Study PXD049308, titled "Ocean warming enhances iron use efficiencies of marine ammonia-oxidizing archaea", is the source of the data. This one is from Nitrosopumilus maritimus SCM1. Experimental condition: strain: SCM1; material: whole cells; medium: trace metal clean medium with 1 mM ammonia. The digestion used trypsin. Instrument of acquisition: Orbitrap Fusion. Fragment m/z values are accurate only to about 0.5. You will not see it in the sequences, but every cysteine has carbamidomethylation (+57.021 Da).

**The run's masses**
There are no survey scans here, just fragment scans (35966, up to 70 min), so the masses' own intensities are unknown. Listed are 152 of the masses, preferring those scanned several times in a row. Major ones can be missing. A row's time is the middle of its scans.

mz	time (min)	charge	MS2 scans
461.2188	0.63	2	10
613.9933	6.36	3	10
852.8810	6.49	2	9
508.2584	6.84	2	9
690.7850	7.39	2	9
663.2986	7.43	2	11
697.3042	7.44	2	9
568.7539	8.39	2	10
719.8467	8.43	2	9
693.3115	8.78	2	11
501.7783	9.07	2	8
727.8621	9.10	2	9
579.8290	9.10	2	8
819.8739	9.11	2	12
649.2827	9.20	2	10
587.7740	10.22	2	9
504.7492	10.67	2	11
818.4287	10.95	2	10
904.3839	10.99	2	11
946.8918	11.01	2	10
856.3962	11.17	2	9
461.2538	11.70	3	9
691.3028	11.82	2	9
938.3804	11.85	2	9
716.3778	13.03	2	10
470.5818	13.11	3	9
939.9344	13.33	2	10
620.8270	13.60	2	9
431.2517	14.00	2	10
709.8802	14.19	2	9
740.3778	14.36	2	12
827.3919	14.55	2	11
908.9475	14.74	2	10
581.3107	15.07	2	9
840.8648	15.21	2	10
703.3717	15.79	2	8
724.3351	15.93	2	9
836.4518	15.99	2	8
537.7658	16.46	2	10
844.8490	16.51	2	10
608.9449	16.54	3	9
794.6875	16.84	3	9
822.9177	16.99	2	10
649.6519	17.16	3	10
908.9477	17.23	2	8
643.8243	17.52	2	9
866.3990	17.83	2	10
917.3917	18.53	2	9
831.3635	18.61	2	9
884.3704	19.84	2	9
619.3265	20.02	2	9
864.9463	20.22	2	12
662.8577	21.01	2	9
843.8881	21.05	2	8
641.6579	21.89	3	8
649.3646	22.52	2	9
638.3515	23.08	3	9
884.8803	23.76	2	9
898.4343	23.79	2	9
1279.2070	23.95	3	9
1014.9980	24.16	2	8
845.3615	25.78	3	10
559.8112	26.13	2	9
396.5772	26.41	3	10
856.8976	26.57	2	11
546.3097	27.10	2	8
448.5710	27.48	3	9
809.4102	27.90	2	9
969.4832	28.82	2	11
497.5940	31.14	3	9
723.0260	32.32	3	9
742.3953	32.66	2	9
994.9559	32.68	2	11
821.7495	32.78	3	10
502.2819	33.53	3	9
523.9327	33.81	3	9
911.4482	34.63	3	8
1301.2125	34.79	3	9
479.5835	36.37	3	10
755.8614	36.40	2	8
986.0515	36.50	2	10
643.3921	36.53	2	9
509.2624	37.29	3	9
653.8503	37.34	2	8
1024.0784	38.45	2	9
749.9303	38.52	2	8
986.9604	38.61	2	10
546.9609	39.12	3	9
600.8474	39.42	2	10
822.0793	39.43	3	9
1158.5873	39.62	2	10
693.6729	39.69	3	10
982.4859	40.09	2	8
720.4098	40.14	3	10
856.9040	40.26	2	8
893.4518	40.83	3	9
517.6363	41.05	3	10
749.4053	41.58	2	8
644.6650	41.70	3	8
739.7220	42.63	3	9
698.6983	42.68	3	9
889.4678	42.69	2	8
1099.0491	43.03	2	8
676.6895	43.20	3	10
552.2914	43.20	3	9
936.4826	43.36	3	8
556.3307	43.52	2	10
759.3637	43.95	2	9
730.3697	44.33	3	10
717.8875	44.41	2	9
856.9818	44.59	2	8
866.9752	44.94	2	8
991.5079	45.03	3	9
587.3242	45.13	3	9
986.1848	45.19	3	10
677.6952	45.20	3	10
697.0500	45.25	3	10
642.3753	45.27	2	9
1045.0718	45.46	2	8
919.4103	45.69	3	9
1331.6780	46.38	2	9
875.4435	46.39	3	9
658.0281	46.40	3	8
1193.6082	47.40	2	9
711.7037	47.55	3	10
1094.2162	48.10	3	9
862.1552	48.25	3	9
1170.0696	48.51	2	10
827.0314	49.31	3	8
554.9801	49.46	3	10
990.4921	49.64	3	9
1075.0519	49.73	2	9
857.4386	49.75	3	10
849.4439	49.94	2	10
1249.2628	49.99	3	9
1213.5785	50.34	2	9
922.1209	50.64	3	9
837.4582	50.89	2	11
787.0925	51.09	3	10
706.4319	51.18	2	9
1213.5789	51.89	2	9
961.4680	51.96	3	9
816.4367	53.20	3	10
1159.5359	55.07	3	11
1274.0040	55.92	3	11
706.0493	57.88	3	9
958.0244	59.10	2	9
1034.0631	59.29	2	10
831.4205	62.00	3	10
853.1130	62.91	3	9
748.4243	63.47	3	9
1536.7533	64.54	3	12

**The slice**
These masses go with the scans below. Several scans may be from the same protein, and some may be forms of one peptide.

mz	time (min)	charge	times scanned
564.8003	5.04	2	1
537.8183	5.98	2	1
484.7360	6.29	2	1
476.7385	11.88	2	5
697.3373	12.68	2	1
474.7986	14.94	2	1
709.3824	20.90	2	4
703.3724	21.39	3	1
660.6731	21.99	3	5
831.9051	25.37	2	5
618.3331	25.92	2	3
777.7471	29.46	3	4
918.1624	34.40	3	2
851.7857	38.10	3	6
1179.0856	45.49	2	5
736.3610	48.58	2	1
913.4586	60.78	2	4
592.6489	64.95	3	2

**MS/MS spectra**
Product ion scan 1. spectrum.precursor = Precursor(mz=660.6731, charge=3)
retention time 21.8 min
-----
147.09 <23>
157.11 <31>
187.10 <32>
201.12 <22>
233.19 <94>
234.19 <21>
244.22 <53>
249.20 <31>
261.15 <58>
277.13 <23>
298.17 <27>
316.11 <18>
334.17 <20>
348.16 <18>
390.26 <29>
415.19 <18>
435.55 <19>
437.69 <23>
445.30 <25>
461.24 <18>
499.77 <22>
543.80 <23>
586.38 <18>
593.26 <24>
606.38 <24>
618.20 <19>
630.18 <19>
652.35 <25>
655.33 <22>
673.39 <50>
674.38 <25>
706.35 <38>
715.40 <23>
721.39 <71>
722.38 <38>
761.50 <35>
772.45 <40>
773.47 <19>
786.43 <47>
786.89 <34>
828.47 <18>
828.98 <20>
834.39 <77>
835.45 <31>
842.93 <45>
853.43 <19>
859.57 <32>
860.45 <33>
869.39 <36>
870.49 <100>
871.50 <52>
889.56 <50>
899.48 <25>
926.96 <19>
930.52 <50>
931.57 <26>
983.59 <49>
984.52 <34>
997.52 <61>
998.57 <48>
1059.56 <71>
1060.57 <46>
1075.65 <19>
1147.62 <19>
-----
Best candidate: KPVTPTMDIYLDDESKK
Assignment confidence: 85%
Other possibilities: KKPVTPTMDIYLDDESK (15%)
More than one peptide fits the precursor and some of the fragments.
From: Multifunctional fusion protein (rpo1C, A9A460)
Assignments for the leading candidate: y1 147.09, y5 606.38, y16+++ 618.20, y6 721.39, y6 isotope 722.38, y14++ 828.47, y7 834.39, y7 isotope 835.45, b15++ or b8-NH3 853.43, b8 870.49, b8 isotope 871.50, b9 983.59, b9 isotope 984.52, y8 997.52, y8 isotope 998.57

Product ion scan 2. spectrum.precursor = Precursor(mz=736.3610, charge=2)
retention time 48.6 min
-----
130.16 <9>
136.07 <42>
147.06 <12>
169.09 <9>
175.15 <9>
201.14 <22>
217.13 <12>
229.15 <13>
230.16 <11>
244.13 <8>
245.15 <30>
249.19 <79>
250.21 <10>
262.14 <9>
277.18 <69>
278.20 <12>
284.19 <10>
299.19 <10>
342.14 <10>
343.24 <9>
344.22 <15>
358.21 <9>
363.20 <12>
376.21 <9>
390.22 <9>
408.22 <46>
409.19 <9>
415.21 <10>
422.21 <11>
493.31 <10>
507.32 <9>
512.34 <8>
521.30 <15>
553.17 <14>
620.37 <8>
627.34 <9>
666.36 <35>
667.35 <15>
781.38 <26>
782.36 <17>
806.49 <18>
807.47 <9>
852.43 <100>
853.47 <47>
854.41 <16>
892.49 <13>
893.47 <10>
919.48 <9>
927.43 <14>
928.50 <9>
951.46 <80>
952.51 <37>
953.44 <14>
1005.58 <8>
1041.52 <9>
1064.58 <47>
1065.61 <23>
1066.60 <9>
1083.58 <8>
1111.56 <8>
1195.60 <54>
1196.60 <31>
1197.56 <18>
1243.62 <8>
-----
Best candidate: YIMLVADLMCSR
Assignment confidence: 99%
From: Multifunctional fusion protein (rpo1C, A9A460)
Assignments: y1 175.15, y2-H2O 244.13, y2-NH3 245.15, a2 249.19, y2 262.14, b2 277.18, b3-H2O 390.22, b3 408.22, b3 isotope 409.19, y3 422.21, a4 493.31, b4 521.30, y4 553.17, b5 620.37, y5 666.36, y5 isotope 667.35, y6 781.38, y6 isotope 782.36, b7 806.49, b7 isotope 807.47, y7 852.43, y7 isotope 853.47, b8 919.48, y8 951.46, y8 isotope 952.51, y9 1064.58, y9 isotope 1065.61, y10 1195.60, y10 isotope 1196.60

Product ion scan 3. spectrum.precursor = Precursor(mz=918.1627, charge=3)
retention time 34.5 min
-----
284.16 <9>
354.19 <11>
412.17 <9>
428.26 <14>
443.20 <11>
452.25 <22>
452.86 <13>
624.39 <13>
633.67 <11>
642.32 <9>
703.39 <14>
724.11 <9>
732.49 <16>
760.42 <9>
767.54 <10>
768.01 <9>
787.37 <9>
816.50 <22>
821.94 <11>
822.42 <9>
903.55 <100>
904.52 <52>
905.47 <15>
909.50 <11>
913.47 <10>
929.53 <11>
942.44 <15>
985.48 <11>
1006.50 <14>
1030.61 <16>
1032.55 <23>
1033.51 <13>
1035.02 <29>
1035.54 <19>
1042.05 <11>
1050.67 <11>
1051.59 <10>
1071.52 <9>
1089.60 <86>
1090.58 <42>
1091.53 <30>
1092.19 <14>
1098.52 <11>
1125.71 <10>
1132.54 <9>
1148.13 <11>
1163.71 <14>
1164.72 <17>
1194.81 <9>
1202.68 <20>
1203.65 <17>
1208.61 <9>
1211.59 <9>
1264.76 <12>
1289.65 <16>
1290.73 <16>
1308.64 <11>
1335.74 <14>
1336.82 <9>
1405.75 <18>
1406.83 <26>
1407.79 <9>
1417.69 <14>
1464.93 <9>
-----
Best candidate: AKVEPGQAVGIITAQSIGEPGTQMTLR
Assignment confidence: 90%
From: Multifunctional fusion protein (rpo1C, A9A460)
Assignments: b4 428.26, y8++ 452.25, b15++ or y6-NH3 732.49, y8 903.55, y8 isotope 904.52, y9 1032.55, y9 isotope 1033.51, b11 1050.67, y10-H2O 1071.52, y10 1089.60, y10 isotope 1090.58, b12 1163.71, y11 1202.68, y11 isotope 1203.65, b13 1264.76, y12 1289.65, y12 isotope 1290.73, b14 1335.74, b14 isotope 1336.82, y13 1417.69

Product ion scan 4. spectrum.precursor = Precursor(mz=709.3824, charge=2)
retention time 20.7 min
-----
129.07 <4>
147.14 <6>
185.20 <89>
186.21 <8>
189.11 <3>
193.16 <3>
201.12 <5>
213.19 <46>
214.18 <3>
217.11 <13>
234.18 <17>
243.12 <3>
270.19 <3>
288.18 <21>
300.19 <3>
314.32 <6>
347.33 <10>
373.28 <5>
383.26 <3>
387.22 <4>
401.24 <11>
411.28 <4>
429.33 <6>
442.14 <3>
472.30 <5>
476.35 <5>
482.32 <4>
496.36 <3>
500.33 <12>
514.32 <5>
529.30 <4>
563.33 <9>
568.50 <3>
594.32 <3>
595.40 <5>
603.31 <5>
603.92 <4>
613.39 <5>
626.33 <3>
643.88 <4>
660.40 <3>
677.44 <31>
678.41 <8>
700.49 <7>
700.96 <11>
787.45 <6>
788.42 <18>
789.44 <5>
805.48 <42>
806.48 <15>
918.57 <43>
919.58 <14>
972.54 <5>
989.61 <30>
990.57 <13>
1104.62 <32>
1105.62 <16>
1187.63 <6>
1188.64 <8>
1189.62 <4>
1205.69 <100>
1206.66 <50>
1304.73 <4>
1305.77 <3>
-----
Best candidate: LVTDALQNSELSK
Assignment confidence: 99%
From: Multifunctional fusion protein (rpo1C, A9A460)
Assignments: y1 147.14, a2 185.20, b2 213.19, y2-NH3 217.11, y2 234.18, b3 314.32, y3 347.33, a4 401.24, b4-H2O 411.28, b4 429.33, a5 472.30, y4 476.35, b5-H2O 482.32, b5 500.33, y5 563.33, b6-H2O 595.40, b6 613.39, y6-NH3 660.40, y6 677.44, y6 isotope 678.41, precursor-H2O++ 700.49, y7-H2O 787.45, y7-NH3 788.42, y7-NH3 isotope 789.44, y7 805.48, y7 isotope 806.48, y8 918.57, y8 isotope 919.58, y9-NH3 972.54, y9 989.61, y9 isotope 990.57, y10 1104.62, y10 isotope 1105.62, y11-H2O 1187.63, y11-NH3 1188.64, y11-NH3 isotope 1189.62, y11 1205.69, y11 isotope 1206.66, y12 1304.73, y12 isotope 1305.77

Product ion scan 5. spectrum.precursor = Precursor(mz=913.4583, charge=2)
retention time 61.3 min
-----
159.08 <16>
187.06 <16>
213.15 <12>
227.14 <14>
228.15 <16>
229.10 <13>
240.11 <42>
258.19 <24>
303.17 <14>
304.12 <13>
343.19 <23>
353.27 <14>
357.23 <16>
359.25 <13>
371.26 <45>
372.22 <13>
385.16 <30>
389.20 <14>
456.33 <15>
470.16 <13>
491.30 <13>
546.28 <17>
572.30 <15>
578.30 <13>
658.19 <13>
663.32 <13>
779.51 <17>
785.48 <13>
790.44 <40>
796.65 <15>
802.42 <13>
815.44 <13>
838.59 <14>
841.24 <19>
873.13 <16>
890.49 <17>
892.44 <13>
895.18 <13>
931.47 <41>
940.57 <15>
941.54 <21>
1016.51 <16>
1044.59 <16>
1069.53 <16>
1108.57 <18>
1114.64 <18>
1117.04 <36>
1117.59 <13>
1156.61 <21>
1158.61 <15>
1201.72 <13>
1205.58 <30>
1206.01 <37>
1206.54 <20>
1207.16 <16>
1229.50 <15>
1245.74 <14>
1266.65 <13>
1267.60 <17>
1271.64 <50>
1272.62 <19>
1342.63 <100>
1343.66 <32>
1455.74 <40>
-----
Best candidate: VSALIADSETDYATEIK
Assignment confidence: 99%
From: Multifunctional fusion protein (rpo1C, A9A460)
Assignments: a2 159.08, b2 187.06, b3-H2O 240.11, b3 258.19, a4 343.19, b4-H2O 353.27, b4 371.26, y3 389.20, a5 456.33, y8 940.57, y9 1069.53, y10 1156.61, y11 1271.64, y11 isotope 1272.62, y12 1342.63, y12 isotope 1343.66, y13 1455.74

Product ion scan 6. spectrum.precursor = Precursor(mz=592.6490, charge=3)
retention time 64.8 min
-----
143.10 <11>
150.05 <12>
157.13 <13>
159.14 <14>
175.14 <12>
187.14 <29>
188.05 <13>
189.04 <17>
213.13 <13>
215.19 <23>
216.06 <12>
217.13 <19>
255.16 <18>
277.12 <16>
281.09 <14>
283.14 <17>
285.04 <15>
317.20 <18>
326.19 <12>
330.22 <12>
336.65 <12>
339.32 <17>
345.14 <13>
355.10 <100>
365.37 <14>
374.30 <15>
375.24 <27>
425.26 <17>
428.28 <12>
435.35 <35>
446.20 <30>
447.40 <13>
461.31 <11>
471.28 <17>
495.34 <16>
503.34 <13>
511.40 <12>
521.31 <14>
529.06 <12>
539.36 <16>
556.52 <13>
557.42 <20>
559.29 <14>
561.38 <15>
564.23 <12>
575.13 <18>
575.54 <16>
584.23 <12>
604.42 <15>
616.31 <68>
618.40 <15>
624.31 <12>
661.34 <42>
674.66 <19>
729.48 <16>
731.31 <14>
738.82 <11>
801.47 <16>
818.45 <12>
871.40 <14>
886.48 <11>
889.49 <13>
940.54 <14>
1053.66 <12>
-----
Best candidate: TNNVFEIAGTLGIEAAR
Assignment confidence: 99%
From: Multifunctional fusion protein (rpo1C, A9A460)
Assignments: y1-H2O 157.13, y1 175.14, y3 317.20, b3 330.22, y7++ 365.37, y9-H2O++ 435.35, y4 446.20, y5 559.29, y6 616.31, y13++ 674.66, y7 729.48, b16++ or b7-NH3 801.47, b7 818.45, b8 889.49

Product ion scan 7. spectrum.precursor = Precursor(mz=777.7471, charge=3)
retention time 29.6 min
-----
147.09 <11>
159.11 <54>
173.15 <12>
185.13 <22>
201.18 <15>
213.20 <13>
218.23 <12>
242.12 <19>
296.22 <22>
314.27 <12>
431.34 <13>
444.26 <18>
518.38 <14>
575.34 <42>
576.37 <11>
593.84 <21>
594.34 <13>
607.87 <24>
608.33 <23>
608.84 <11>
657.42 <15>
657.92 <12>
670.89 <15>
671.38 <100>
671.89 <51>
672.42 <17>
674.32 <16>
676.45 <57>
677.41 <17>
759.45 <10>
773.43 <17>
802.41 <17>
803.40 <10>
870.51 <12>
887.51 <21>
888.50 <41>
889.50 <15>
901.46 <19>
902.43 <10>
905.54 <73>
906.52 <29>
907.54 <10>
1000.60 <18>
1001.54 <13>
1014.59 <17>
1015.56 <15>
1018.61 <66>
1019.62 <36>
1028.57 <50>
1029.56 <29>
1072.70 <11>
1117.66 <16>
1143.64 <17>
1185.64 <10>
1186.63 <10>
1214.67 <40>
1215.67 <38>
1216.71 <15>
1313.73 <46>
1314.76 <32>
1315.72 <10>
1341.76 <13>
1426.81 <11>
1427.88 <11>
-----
Best candidate: VTLVQKDDEWVIQTTGSNVAK
Assignment confidence: 99%
From: Multifunctional fusion protein (rpo1C, A9A460)
Assignments: y1 147.09, imm W 159.11, a2 173.15, b2 201.18, y2 218.23, b3-H2O 296.22, b3 314.27, y4 431.34, y5 518.38, y6 575.34, y6 isotope 576.37, b10++ 607.87, b11++ 657.42, y7 676.45, y7 isotope 677.41, y8-H2O 759.45, y9-NH3 888.50, y9-NH3 isotope 889.50, y9 905.54, y9 isotope 906.52, y10 1018.61, y10 isotope 1019.62, b9 1028.57, b9 isotope 1029.56, y11 1117.66, b10 1214.67, b10 isotope 1215.67, b11 1313.73, b11 isotope 1314.76, b12 1426.81, b12 isotope 1427.88

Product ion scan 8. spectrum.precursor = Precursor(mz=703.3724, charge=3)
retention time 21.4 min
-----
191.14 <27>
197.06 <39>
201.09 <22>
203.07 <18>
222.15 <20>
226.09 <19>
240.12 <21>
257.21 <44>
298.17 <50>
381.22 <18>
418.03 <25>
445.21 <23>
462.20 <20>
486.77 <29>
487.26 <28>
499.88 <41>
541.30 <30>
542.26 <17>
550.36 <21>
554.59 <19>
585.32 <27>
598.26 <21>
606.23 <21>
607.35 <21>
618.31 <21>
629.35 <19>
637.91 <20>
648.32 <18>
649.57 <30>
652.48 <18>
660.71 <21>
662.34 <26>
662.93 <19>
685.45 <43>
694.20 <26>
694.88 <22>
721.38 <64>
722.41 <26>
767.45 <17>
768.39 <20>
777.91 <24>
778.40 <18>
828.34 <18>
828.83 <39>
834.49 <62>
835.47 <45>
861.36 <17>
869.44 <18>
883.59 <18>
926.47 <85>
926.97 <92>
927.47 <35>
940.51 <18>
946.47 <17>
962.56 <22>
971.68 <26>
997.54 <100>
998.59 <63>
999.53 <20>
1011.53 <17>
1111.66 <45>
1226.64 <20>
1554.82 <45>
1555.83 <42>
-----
Compared with scan 1, the neutral mass is about 128.10 Da heavier. Shared peaks include scan 1's y6, y7, y8, y14++ and y16+++. Shifted by that mass: scan 1's b9 to 1111.66 (b10 here).
Best candidate: KKPVTPTMDIYLDDESKK
Assignment confidence: 99%
From: Multifunctional fusion protein (rpo1C, A9A460)
Assignments: b2-NH3 240.12, b2 257.21, y7++ 418.03, y12+++ 486.77, b9++ 499.88, y16+++ 618.31, b11++ 637.91, b12-H2O++ 685.45, b12++ 694.88, y6 721.38, y6 isotope 722.41, y13++ 777.91, y14++ 828.83, y7 834.49, b8 883.59, y16++ 926.47, y8 997.54, b10 1111.66, y13 1554.82, y13 isotope 1555.83

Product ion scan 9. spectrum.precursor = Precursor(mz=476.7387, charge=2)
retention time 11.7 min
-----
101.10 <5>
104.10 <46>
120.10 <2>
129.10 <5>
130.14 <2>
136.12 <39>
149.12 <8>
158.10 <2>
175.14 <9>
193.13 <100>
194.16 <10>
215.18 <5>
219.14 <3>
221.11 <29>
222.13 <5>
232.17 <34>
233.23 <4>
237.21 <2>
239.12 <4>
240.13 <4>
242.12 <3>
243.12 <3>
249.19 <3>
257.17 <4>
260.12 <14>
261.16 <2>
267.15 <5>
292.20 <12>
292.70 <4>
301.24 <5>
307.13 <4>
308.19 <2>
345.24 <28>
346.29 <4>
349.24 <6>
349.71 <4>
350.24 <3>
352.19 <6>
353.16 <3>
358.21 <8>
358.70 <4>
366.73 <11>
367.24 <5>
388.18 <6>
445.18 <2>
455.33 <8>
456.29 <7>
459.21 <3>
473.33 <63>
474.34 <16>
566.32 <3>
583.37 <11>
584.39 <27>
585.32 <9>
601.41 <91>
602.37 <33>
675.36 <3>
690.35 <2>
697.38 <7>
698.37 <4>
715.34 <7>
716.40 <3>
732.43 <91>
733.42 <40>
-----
Best candidate: GYMQQIGR
Assignment confidence: 99%
From: Multifunctional fusion protein (rpo1C, A9A460)
Assignments: imm M 104.10, imm Y 136.12, y1-NH3 158.10, y1 175.14, a2 193.13, y2-NH3 215.18, b2 221.11, y2 232.17, y3 345.24, b3 352.19, y6++ 366.73, y4-H2O 455.33, y4 473.33, y4 isotope 474.34, y5-H2O 583.37, y5-NH3 584.39, y5-NH3 isotope 585.32, y5 601.41, y5 isotope 602.37, y6-NH3 715.34, y6-NH3 isotope 716.40, y6 732.43, y6 isotope 733.42

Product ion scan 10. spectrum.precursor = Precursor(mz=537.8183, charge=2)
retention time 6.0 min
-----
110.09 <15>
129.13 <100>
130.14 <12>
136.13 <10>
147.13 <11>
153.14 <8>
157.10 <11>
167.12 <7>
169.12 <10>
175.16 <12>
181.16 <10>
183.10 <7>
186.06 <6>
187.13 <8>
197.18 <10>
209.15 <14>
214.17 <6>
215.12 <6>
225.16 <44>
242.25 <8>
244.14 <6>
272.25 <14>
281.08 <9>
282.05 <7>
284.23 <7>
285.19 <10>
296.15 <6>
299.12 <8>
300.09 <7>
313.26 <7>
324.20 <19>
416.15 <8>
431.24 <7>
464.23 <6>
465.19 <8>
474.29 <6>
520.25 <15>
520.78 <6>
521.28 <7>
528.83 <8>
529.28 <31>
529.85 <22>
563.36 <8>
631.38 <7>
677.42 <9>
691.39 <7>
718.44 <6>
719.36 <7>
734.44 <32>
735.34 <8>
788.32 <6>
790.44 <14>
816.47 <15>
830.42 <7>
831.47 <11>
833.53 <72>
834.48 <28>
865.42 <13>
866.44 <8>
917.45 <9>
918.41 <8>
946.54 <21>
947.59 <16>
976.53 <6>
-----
Best candidate: KIVGTNSSLR
Assignment confidence: 99%
From: Ribosomal protein S30 (Nmar_1387, A9A3M1)
Assignments: y1-H2O 157.10, y1 175.16, a2 214.17, b2-NH3 225.16, b2 242.25, a3 313.26, b3-NH3 324.20, precursor-H2O++ 529.28, y6 677.42, y7 734.44, y7 isotope 735.34, y8-NH3 816.47, y8 833.53, y8 isotope 834.48, y9 946.54

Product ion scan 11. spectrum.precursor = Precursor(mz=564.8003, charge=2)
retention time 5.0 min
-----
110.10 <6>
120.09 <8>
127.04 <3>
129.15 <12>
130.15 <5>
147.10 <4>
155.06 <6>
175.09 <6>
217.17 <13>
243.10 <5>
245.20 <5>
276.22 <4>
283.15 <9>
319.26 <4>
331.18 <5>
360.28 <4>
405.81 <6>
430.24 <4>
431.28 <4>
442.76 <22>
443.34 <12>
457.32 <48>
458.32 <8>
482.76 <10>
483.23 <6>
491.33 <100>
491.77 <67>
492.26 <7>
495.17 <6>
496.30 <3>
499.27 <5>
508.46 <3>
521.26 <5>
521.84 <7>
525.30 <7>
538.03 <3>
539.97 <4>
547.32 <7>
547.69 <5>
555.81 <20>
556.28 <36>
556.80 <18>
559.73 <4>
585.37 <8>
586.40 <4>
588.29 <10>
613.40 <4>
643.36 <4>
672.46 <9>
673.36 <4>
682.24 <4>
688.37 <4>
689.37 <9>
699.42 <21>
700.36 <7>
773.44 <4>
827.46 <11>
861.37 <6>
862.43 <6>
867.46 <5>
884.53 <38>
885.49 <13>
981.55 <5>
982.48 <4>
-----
Best candidate: FPGQNKPGQR
Assignment confidence: 99%
From: Ribosomal protein S30 (Nmar_1387, A9A3M1)
Assignments: y1 175.09, a2 217.17, b2 245.20, y3 360.28, b4 430.24, y8++ 442.76, y4 457.32, y4 isotope 458.32, y9++ 491.33, precursor-H2O++ 555.81, y5 585.37, y5 isotope 586.40, b6 672.46, b6 isotope 673.36, y6 699.42, y6 isotope 700.36, y7 827.46, y8-NH3 867.46, y8 884.53, y8 isotope 885.49, y9 981.55, y9 isotope 982.48

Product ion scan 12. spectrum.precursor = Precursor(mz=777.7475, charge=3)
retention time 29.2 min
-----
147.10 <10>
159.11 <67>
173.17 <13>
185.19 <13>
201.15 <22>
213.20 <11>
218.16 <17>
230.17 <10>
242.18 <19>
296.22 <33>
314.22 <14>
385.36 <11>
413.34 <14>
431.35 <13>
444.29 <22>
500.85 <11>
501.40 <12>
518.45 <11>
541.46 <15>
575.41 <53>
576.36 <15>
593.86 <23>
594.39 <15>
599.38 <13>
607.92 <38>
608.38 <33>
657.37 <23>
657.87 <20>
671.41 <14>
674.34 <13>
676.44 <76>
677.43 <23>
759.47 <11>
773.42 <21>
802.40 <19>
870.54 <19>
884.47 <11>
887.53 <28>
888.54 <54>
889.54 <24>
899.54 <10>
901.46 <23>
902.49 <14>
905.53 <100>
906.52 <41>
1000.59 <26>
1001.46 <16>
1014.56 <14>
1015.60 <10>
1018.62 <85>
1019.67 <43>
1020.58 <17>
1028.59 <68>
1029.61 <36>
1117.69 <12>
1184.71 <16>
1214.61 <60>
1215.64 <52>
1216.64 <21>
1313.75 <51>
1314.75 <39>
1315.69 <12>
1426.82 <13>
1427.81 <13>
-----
Same precursor as scan 7 and at about the same time. Shared peaks include that scan's y2, y4, y5, y6, y7, y9, y10 and y11.
Best candidate: VTLVQKDDEWVIQTTGSNVAK
Assignment confidence: 99%
From: Multifunctional fusion protein (rpo1C, A9A460)
Assignments: y1 147.10, imm W 159.11, a2 173.17, b2 201.15, y2 218.16, b3-H2O 296.22, b3 314.22, a4 385.36, b4 413.34, y4 431.35, y10-H2O++ 500.85, y5 518.45, b5 541.46, y6 575.41, y6 isotope 576.36, b10++ 607.92, b11++ 657.37, y7 676.44, y7 isotope 677.43, y8-H2O 759.47, y9-NH3 888.54, y9-NH3 isotope 889.54, b8 899.54, y9 905.53, y9 isotope 906.52, y10 1018.62, y10 isotope 1019.67, b9 1028.59, b9 isotope 1029.61, y11 1117.69, b10 1214.61, b10 isotope 1215.64, b11 1313.75, b11 isotope 1314.75, b12 1426.82, b12 isotope 1427.81

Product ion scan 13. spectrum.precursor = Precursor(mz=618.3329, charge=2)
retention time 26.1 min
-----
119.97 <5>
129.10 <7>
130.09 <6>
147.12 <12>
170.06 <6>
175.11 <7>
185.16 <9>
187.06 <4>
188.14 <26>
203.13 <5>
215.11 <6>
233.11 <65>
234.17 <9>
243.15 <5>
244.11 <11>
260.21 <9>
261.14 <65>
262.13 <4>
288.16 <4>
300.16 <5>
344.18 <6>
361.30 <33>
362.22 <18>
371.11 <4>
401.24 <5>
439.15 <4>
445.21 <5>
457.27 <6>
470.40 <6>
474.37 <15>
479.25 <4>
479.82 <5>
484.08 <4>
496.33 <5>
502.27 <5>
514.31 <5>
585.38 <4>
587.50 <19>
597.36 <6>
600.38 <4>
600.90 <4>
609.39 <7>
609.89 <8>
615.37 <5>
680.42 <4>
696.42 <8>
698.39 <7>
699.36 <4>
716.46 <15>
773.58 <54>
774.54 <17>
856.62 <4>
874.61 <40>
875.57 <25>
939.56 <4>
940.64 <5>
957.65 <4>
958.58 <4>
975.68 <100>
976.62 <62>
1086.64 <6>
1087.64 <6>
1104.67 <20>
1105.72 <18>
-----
Best candidate: METTGELITLK
Assignment confidence: 99%
From: Multifunctional fusion protein (rpo1C, A9A460)
Assignments: y1-H2O 129.10, y1 147.12, a2 233.11, b2-H2O 243.15, b2-NH3 244.11, y2 260.21, b2 261.14, y3 361.30, b3 362.22, b4-H2O 445.21, y4-NH3 457.27, y4 474.37, b5-H2O 502.27, y5 587.50, precursor-H2O++ 609.39, y6 716.46, y7 773.58, y7 isotope 774.54, y8-H2O 856.62, y8 874.61, y9-H2O 957.65, y9 975.68, y10-H2O 1086.64, y10-NH3 1087.64, y10 1104.67, y10 isotope 1105.72

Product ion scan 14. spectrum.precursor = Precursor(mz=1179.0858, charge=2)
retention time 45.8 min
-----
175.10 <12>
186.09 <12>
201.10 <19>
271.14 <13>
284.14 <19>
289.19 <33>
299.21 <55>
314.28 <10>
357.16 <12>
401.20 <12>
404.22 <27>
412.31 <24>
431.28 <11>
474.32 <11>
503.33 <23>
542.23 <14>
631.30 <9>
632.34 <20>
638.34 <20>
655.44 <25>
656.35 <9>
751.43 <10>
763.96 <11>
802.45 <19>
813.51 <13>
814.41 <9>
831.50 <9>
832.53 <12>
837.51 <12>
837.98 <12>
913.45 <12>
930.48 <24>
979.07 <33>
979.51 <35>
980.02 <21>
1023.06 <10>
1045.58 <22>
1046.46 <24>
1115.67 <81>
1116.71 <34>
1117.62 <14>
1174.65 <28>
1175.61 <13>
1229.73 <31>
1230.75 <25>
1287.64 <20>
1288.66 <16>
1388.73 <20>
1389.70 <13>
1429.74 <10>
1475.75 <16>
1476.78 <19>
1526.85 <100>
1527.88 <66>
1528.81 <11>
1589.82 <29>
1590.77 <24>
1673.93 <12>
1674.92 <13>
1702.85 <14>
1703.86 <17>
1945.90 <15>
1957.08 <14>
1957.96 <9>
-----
Best candidate: NALINELNSTLEDQGLEVDNR
Assignment confidence: 99%
From: Multifunctional fusion protein (rpo1C, A9A460)
Assignments: y1 175.10, b2 186.09, a3 or y2-H2O 271.14, y2 289.19, b3 299.21, y3 404.22, b4 412.31, y4 503.33, y5 632.34, b6-NH3 638.34, b6 655.44, b6 isotope 656.35, b7-NH3 751.43, y7 802.45, y8-NH3 913.45, y8 930.48, y9 1045.58, y10 1174.65, y10 isotope 1175.61, y11 1287.64, y11 isotope 1288.66, y12 1388.73, y12 isotope 1389.70, y13 1475.75, y14 1589.82, y14 isotope 1590.77, y15 1702.85, y15 isotope 1703.86, y17 1945.90

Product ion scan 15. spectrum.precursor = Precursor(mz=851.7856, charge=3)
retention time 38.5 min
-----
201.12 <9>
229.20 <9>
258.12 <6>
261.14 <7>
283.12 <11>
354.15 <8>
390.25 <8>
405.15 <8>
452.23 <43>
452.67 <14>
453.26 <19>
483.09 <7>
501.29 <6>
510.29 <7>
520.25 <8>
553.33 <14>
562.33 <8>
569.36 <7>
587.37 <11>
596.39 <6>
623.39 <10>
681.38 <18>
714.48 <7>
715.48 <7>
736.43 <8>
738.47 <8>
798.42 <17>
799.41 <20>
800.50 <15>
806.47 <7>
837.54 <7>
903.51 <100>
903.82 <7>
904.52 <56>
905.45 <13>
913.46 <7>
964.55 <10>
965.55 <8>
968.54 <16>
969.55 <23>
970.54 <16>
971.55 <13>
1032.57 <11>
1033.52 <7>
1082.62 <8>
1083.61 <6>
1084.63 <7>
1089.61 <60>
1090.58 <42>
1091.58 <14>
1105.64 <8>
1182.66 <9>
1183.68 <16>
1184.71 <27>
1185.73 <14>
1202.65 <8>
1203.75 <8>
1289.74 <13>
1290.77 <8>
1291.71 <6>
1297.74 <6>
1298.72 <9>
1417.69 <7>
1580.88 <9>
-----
Relative to scan 3, this peptide measures about 199.13 Da lighter. The peaks in common include that scan's y8, y8++, y9, y10, y11, y12 and y13. Shifted by that mass: that scan's b4 to 229.20 (b2 here), b12 to 964.55 (b10 here).
Best candidate: VEPGQAVGIITAQSIGEPGTQMTLR
Assignment confidence: 99%
From: Multifunctional fusion protein (rpo1C, A9A460)
Assignments: a2 201.12, b2 229.20, y8++ 452.23, y4 520.25, b7 681.38, b8 738.47, y7 806.47, y8 903.51, b10 964.55, b10 isotope 965.55, y9 1032.57, y9 isotope 1033.52, y10 1089.61, y10 isotope 1090.58, y22-H2O++ 1105.64, y11-H2O 1184.71, y11-H2O isotope 1185.73, y11 1202.65, y12 1289.74, y12 isotope 1290.77, y13 1417.69

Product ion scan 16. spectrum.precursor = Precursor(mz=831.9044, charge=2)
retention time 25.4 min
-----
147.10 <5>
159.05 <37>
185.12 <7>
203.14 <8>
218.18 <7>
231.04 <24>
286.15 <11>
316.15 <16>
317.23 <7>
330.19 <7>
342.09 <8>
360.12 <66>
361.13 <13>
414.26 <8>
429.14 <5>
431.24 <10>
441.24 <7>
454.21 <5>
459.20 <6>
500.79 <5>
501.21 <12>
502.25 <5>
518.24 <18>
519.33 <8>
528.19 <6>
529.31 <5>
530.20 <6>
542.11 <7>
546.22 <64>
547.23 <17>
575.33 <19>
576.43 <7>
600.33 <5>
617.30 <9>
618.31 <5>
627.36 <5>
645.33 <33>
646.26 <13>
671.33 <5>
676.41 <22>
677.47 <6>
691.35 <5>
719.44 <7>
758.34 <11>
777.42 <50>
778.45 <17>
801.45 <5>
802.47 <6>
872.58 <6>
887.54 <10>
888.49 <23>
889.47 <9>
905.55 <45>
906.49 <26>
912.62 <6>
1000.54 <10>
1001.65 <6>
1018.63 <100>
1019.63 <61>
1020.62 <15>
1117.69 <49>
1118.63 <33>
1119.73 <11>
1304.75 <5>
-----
Compared with scan 7, the neutral mass is about 668.43 Da lighter. Recurring here: scan 7's y1, y2, y4, y6, y7, y9, y10 and y11. Shifted by that mass: scan 7's b9 to 360.12 (b3 here), b10 to 546.22 (b4 here), b11 to 645.33 (b5 here), b12 to 758.34 (b6 here).
Best candidate: DDEWVIQTTGSNVAK
Assignment confidence: 99%
From: Multifunctional fusion protein (rpo1C, A9A460)
Assignments: y1 147.10, imm W 159.05, a2 203.14, y2 218.18, b2 231.04, y3 317.23, b3-H2O 342.09, b3 360.12, b3 isotope 361.13, y4-NH3 414.26, y4 431.24, y10-H2O++ 500.79, y5 or a4 518.24, b4-H2O 528.19, b4 546.22, b4 isotope 547.23, y6 575.33, y6 isotope 576.43, a5 617.30, b5-H2O 627.36, b5 645.33, b5 isotope 646.26, y7 676.41, y7 isotope 677.47, b6 758.34, y8 777.42, y8 isotope 778.45, y9-H2O 887.54, y9-NH3 888.49, y9-NH3 isotope 889.47, y9 905.55, y9 isotope 906.49, y10-H2O 1000.54, y10 1018.63, y10 isotope 1019.63, y11 1117.69, y11 isotope 1118.63

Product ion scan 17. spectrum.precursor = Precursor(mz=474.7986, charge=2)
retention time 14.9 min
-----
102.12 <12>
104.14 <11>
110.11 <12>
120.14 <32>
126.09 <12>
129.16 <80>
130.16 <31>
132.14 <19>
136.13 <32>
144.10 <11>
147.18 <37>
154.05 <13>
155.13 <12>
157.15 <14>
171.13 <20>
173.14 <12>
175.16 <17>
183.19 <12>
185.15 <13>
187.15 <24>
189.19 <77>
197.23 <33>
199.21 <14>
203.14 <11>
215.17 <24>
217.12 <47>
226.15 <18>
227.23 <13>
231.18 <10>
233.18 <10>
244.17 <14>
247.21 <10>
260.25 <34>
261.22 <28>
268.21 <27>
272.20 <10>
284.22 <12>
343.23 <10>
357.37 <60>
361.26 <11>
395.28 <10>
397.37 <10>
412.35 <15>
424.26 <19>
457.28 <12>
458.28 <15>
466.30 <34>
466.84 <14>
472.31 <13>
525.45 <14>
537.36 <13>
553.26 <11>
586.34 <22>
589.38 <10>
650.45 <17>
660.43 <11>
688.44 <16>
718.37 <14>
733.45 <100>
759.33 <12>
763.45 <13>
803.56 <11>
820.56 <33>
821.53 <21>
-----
Best candidate: KGLLLYNK
Assignment confidence: 99%
From: Multifunctional fusion protein (rpo1C, A9A460)
Assignments: y1-H2O 129.16, imm Y 136.13, y1 147.18, y2-NH3 244.17, y2 261.22, b4-NH3 395.28, b4 412.35, y3 424.26, b5 525.45, y4 537.36, y5 650.45, b6 688.44, y6 763.45, y7-NH3 803.56, y7 820.56, y7 isotope 821.53

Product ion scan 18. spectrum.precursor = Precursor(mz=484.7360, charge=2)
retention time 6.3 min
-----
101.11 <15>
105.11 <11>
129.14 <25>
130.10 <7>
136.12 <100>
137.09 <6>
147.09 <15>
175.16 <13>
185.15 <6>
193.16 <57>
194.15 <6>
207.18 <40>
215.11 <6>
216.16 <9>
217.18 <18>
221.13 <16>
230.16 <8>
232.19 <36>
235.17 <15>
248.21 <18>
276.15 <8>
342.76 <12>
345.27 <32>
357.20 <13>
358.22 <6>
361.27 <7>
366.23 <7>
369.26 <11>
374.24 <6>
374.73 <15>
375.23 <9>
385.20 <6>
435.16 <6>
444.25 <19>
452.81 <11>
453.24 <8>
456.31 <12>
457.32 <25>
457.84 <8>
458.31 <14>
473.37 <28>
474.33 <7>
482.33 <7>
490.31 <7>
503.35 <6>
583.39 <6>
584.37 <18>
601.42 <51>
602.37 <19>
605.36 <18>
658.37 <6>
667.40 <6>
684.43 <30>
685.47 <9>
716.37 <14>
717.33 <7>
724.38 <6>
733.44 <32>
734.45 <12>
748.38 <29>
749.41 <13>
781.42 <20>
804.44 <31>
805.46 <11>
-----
Against scan 9, this peptide measures about 15.99 Da heavier. Shared peaks include that scan's b2, y1, y2, y3, y4 and y5. Shifted by that mass, divided by the ion's charge: that scan's y6 to 748.38, y6++ to 374.73.
Best candidate: GYM[+15.9949]QQIGR
Assignment confidence: 99%
From: Multifunctional fusion protein (rpo1C, A9A460)
Assignments: imm Y 136.12, y1 175.16, a2 193.16, y2-NH3 215.11, b2 221.13, y2 232.19, y3 345.27, y6++ 374.73, y4-NH3 or y7++ 456.31, y4 473.37, y4 isotope 474.33, y5-H2O 583.39, y5-NH3 584.37, y5 601.42, y5 isotope 602.37, y6 748.38, y6 isotope 749.41

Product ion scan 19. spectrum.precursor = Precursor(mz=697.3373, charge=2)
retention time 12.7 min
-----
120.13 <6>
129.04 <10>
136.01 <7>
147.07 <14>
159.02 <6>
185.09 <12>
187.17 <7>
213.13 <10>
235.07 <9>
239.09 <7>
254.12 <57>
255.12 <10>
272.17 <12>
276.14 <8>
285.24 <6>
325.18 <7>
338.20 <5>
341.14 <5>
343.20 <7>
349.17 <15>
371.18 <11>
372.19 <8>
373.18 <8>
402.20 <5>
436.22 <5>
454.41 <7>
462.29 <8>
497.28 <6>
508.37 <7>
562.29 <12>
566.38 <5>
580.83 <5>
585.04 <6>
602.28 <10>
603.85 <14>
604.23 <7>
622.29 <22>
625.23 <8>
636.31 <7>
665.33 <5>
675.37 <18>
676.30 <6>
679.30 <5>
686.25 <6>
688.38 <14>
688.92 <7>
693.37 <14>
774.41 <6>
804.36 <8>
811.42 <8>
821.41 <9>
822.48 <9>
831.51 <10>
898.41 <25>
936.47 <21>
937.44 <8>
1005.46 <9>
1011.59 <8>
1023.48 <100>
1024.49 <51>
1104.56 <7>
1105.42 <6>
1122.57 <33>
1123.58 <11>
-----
Best candidate: GTLVSDQACISDK
Assignment confidence: 99%
From: tRNA intron endonuclease (Nmar_0450, A9A5E7)
Assignments: y1-H2O 129.04, y1 147.07, b2 159.02, b3-H2O 254.12, b3 272.17, a4 343.20, y3 349.17, b4 371.18, y4 462.29, y5-H2O 604.23, y5 622.29, y6-H2O 675.37, precursor-H2O++ 688.38, y6 693.37, y7-NH3 804.36, y7 821.41, y8 936.47, y8 isotope 937.44, y9-H2O 1005.46, y9 1023.48, y9 isotope 1024.49, y10 1122.57, y10 isotope 1123.58

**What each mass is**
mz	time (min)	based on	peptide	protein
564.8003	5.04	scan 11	FPGQNKPGQR	Ribosomal protein S30 (A9A3M1)
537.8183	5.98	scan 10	KIVGTNSSLR	Ribosomal protein S30 (A9A3M1)
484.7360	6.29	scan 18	GYM[+15.9949]QQIGR	rpo1C
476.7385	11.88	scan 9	GYMQQIGR	rpo1C
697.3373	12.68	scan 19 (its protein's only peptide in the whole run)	GTLVSDQACISDK	tRNA intron endonuclease (A9A5E7) (rests on one peptide)
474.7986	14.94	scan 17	KGLLLYNK	rpo1C
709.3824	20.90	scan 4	LVTDALQNSELSK	rpo1C
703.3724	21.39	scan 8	KKPVTPTMDIYLDDESKK	rpo1C
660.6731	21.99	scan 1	KPVTPTMDIYLDDESKK	rpo1C
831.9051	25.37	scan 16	DDEWVIQTTGSNVAK	rpo1C
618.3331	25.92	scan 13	METTGELITLK	rpo1C
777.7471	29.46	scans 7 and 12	VTLVQKDDEWVIQTTGSNVAK	rpo1C
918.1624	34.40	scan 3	AKVEPGQAVGIITAQSIGEPGTQMTLR	rpo1C
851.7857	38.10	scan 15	VEPGQAVGIITAQSIGEPGTQMTLR	rpo1C
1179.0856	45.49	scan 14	NALINELNSTLEDQGLEVDNR	rpo1C
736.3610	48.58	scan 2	YIMLVADLMCSR	rpo1C
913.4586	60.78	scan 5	VSALIADSETDYATEIK	rpo1C
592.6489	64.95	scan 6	TNNVFEIAGTLGIEAAR	rpo1C

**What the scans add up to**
- Scans 1, 2, 3, 4, 5, 6, 7, 8, 9, 12, 13, 14, 15, 16, 17 and 18: 14 peptides of Multifunctional fusion protein (rpo1C, A9A460). These scans cover residues 904-916, 925-959, 986-1003, 1020-1036, 1066-1076, 1107-1127 and 1141-1198 of its 1263 residues.
- Scans 10 and 11: 2 peptides of Ribosomal protein S30 (Nmar_1387, A9A3M1). These scans cover residues 24-33 and 47-56 of its 60 residues.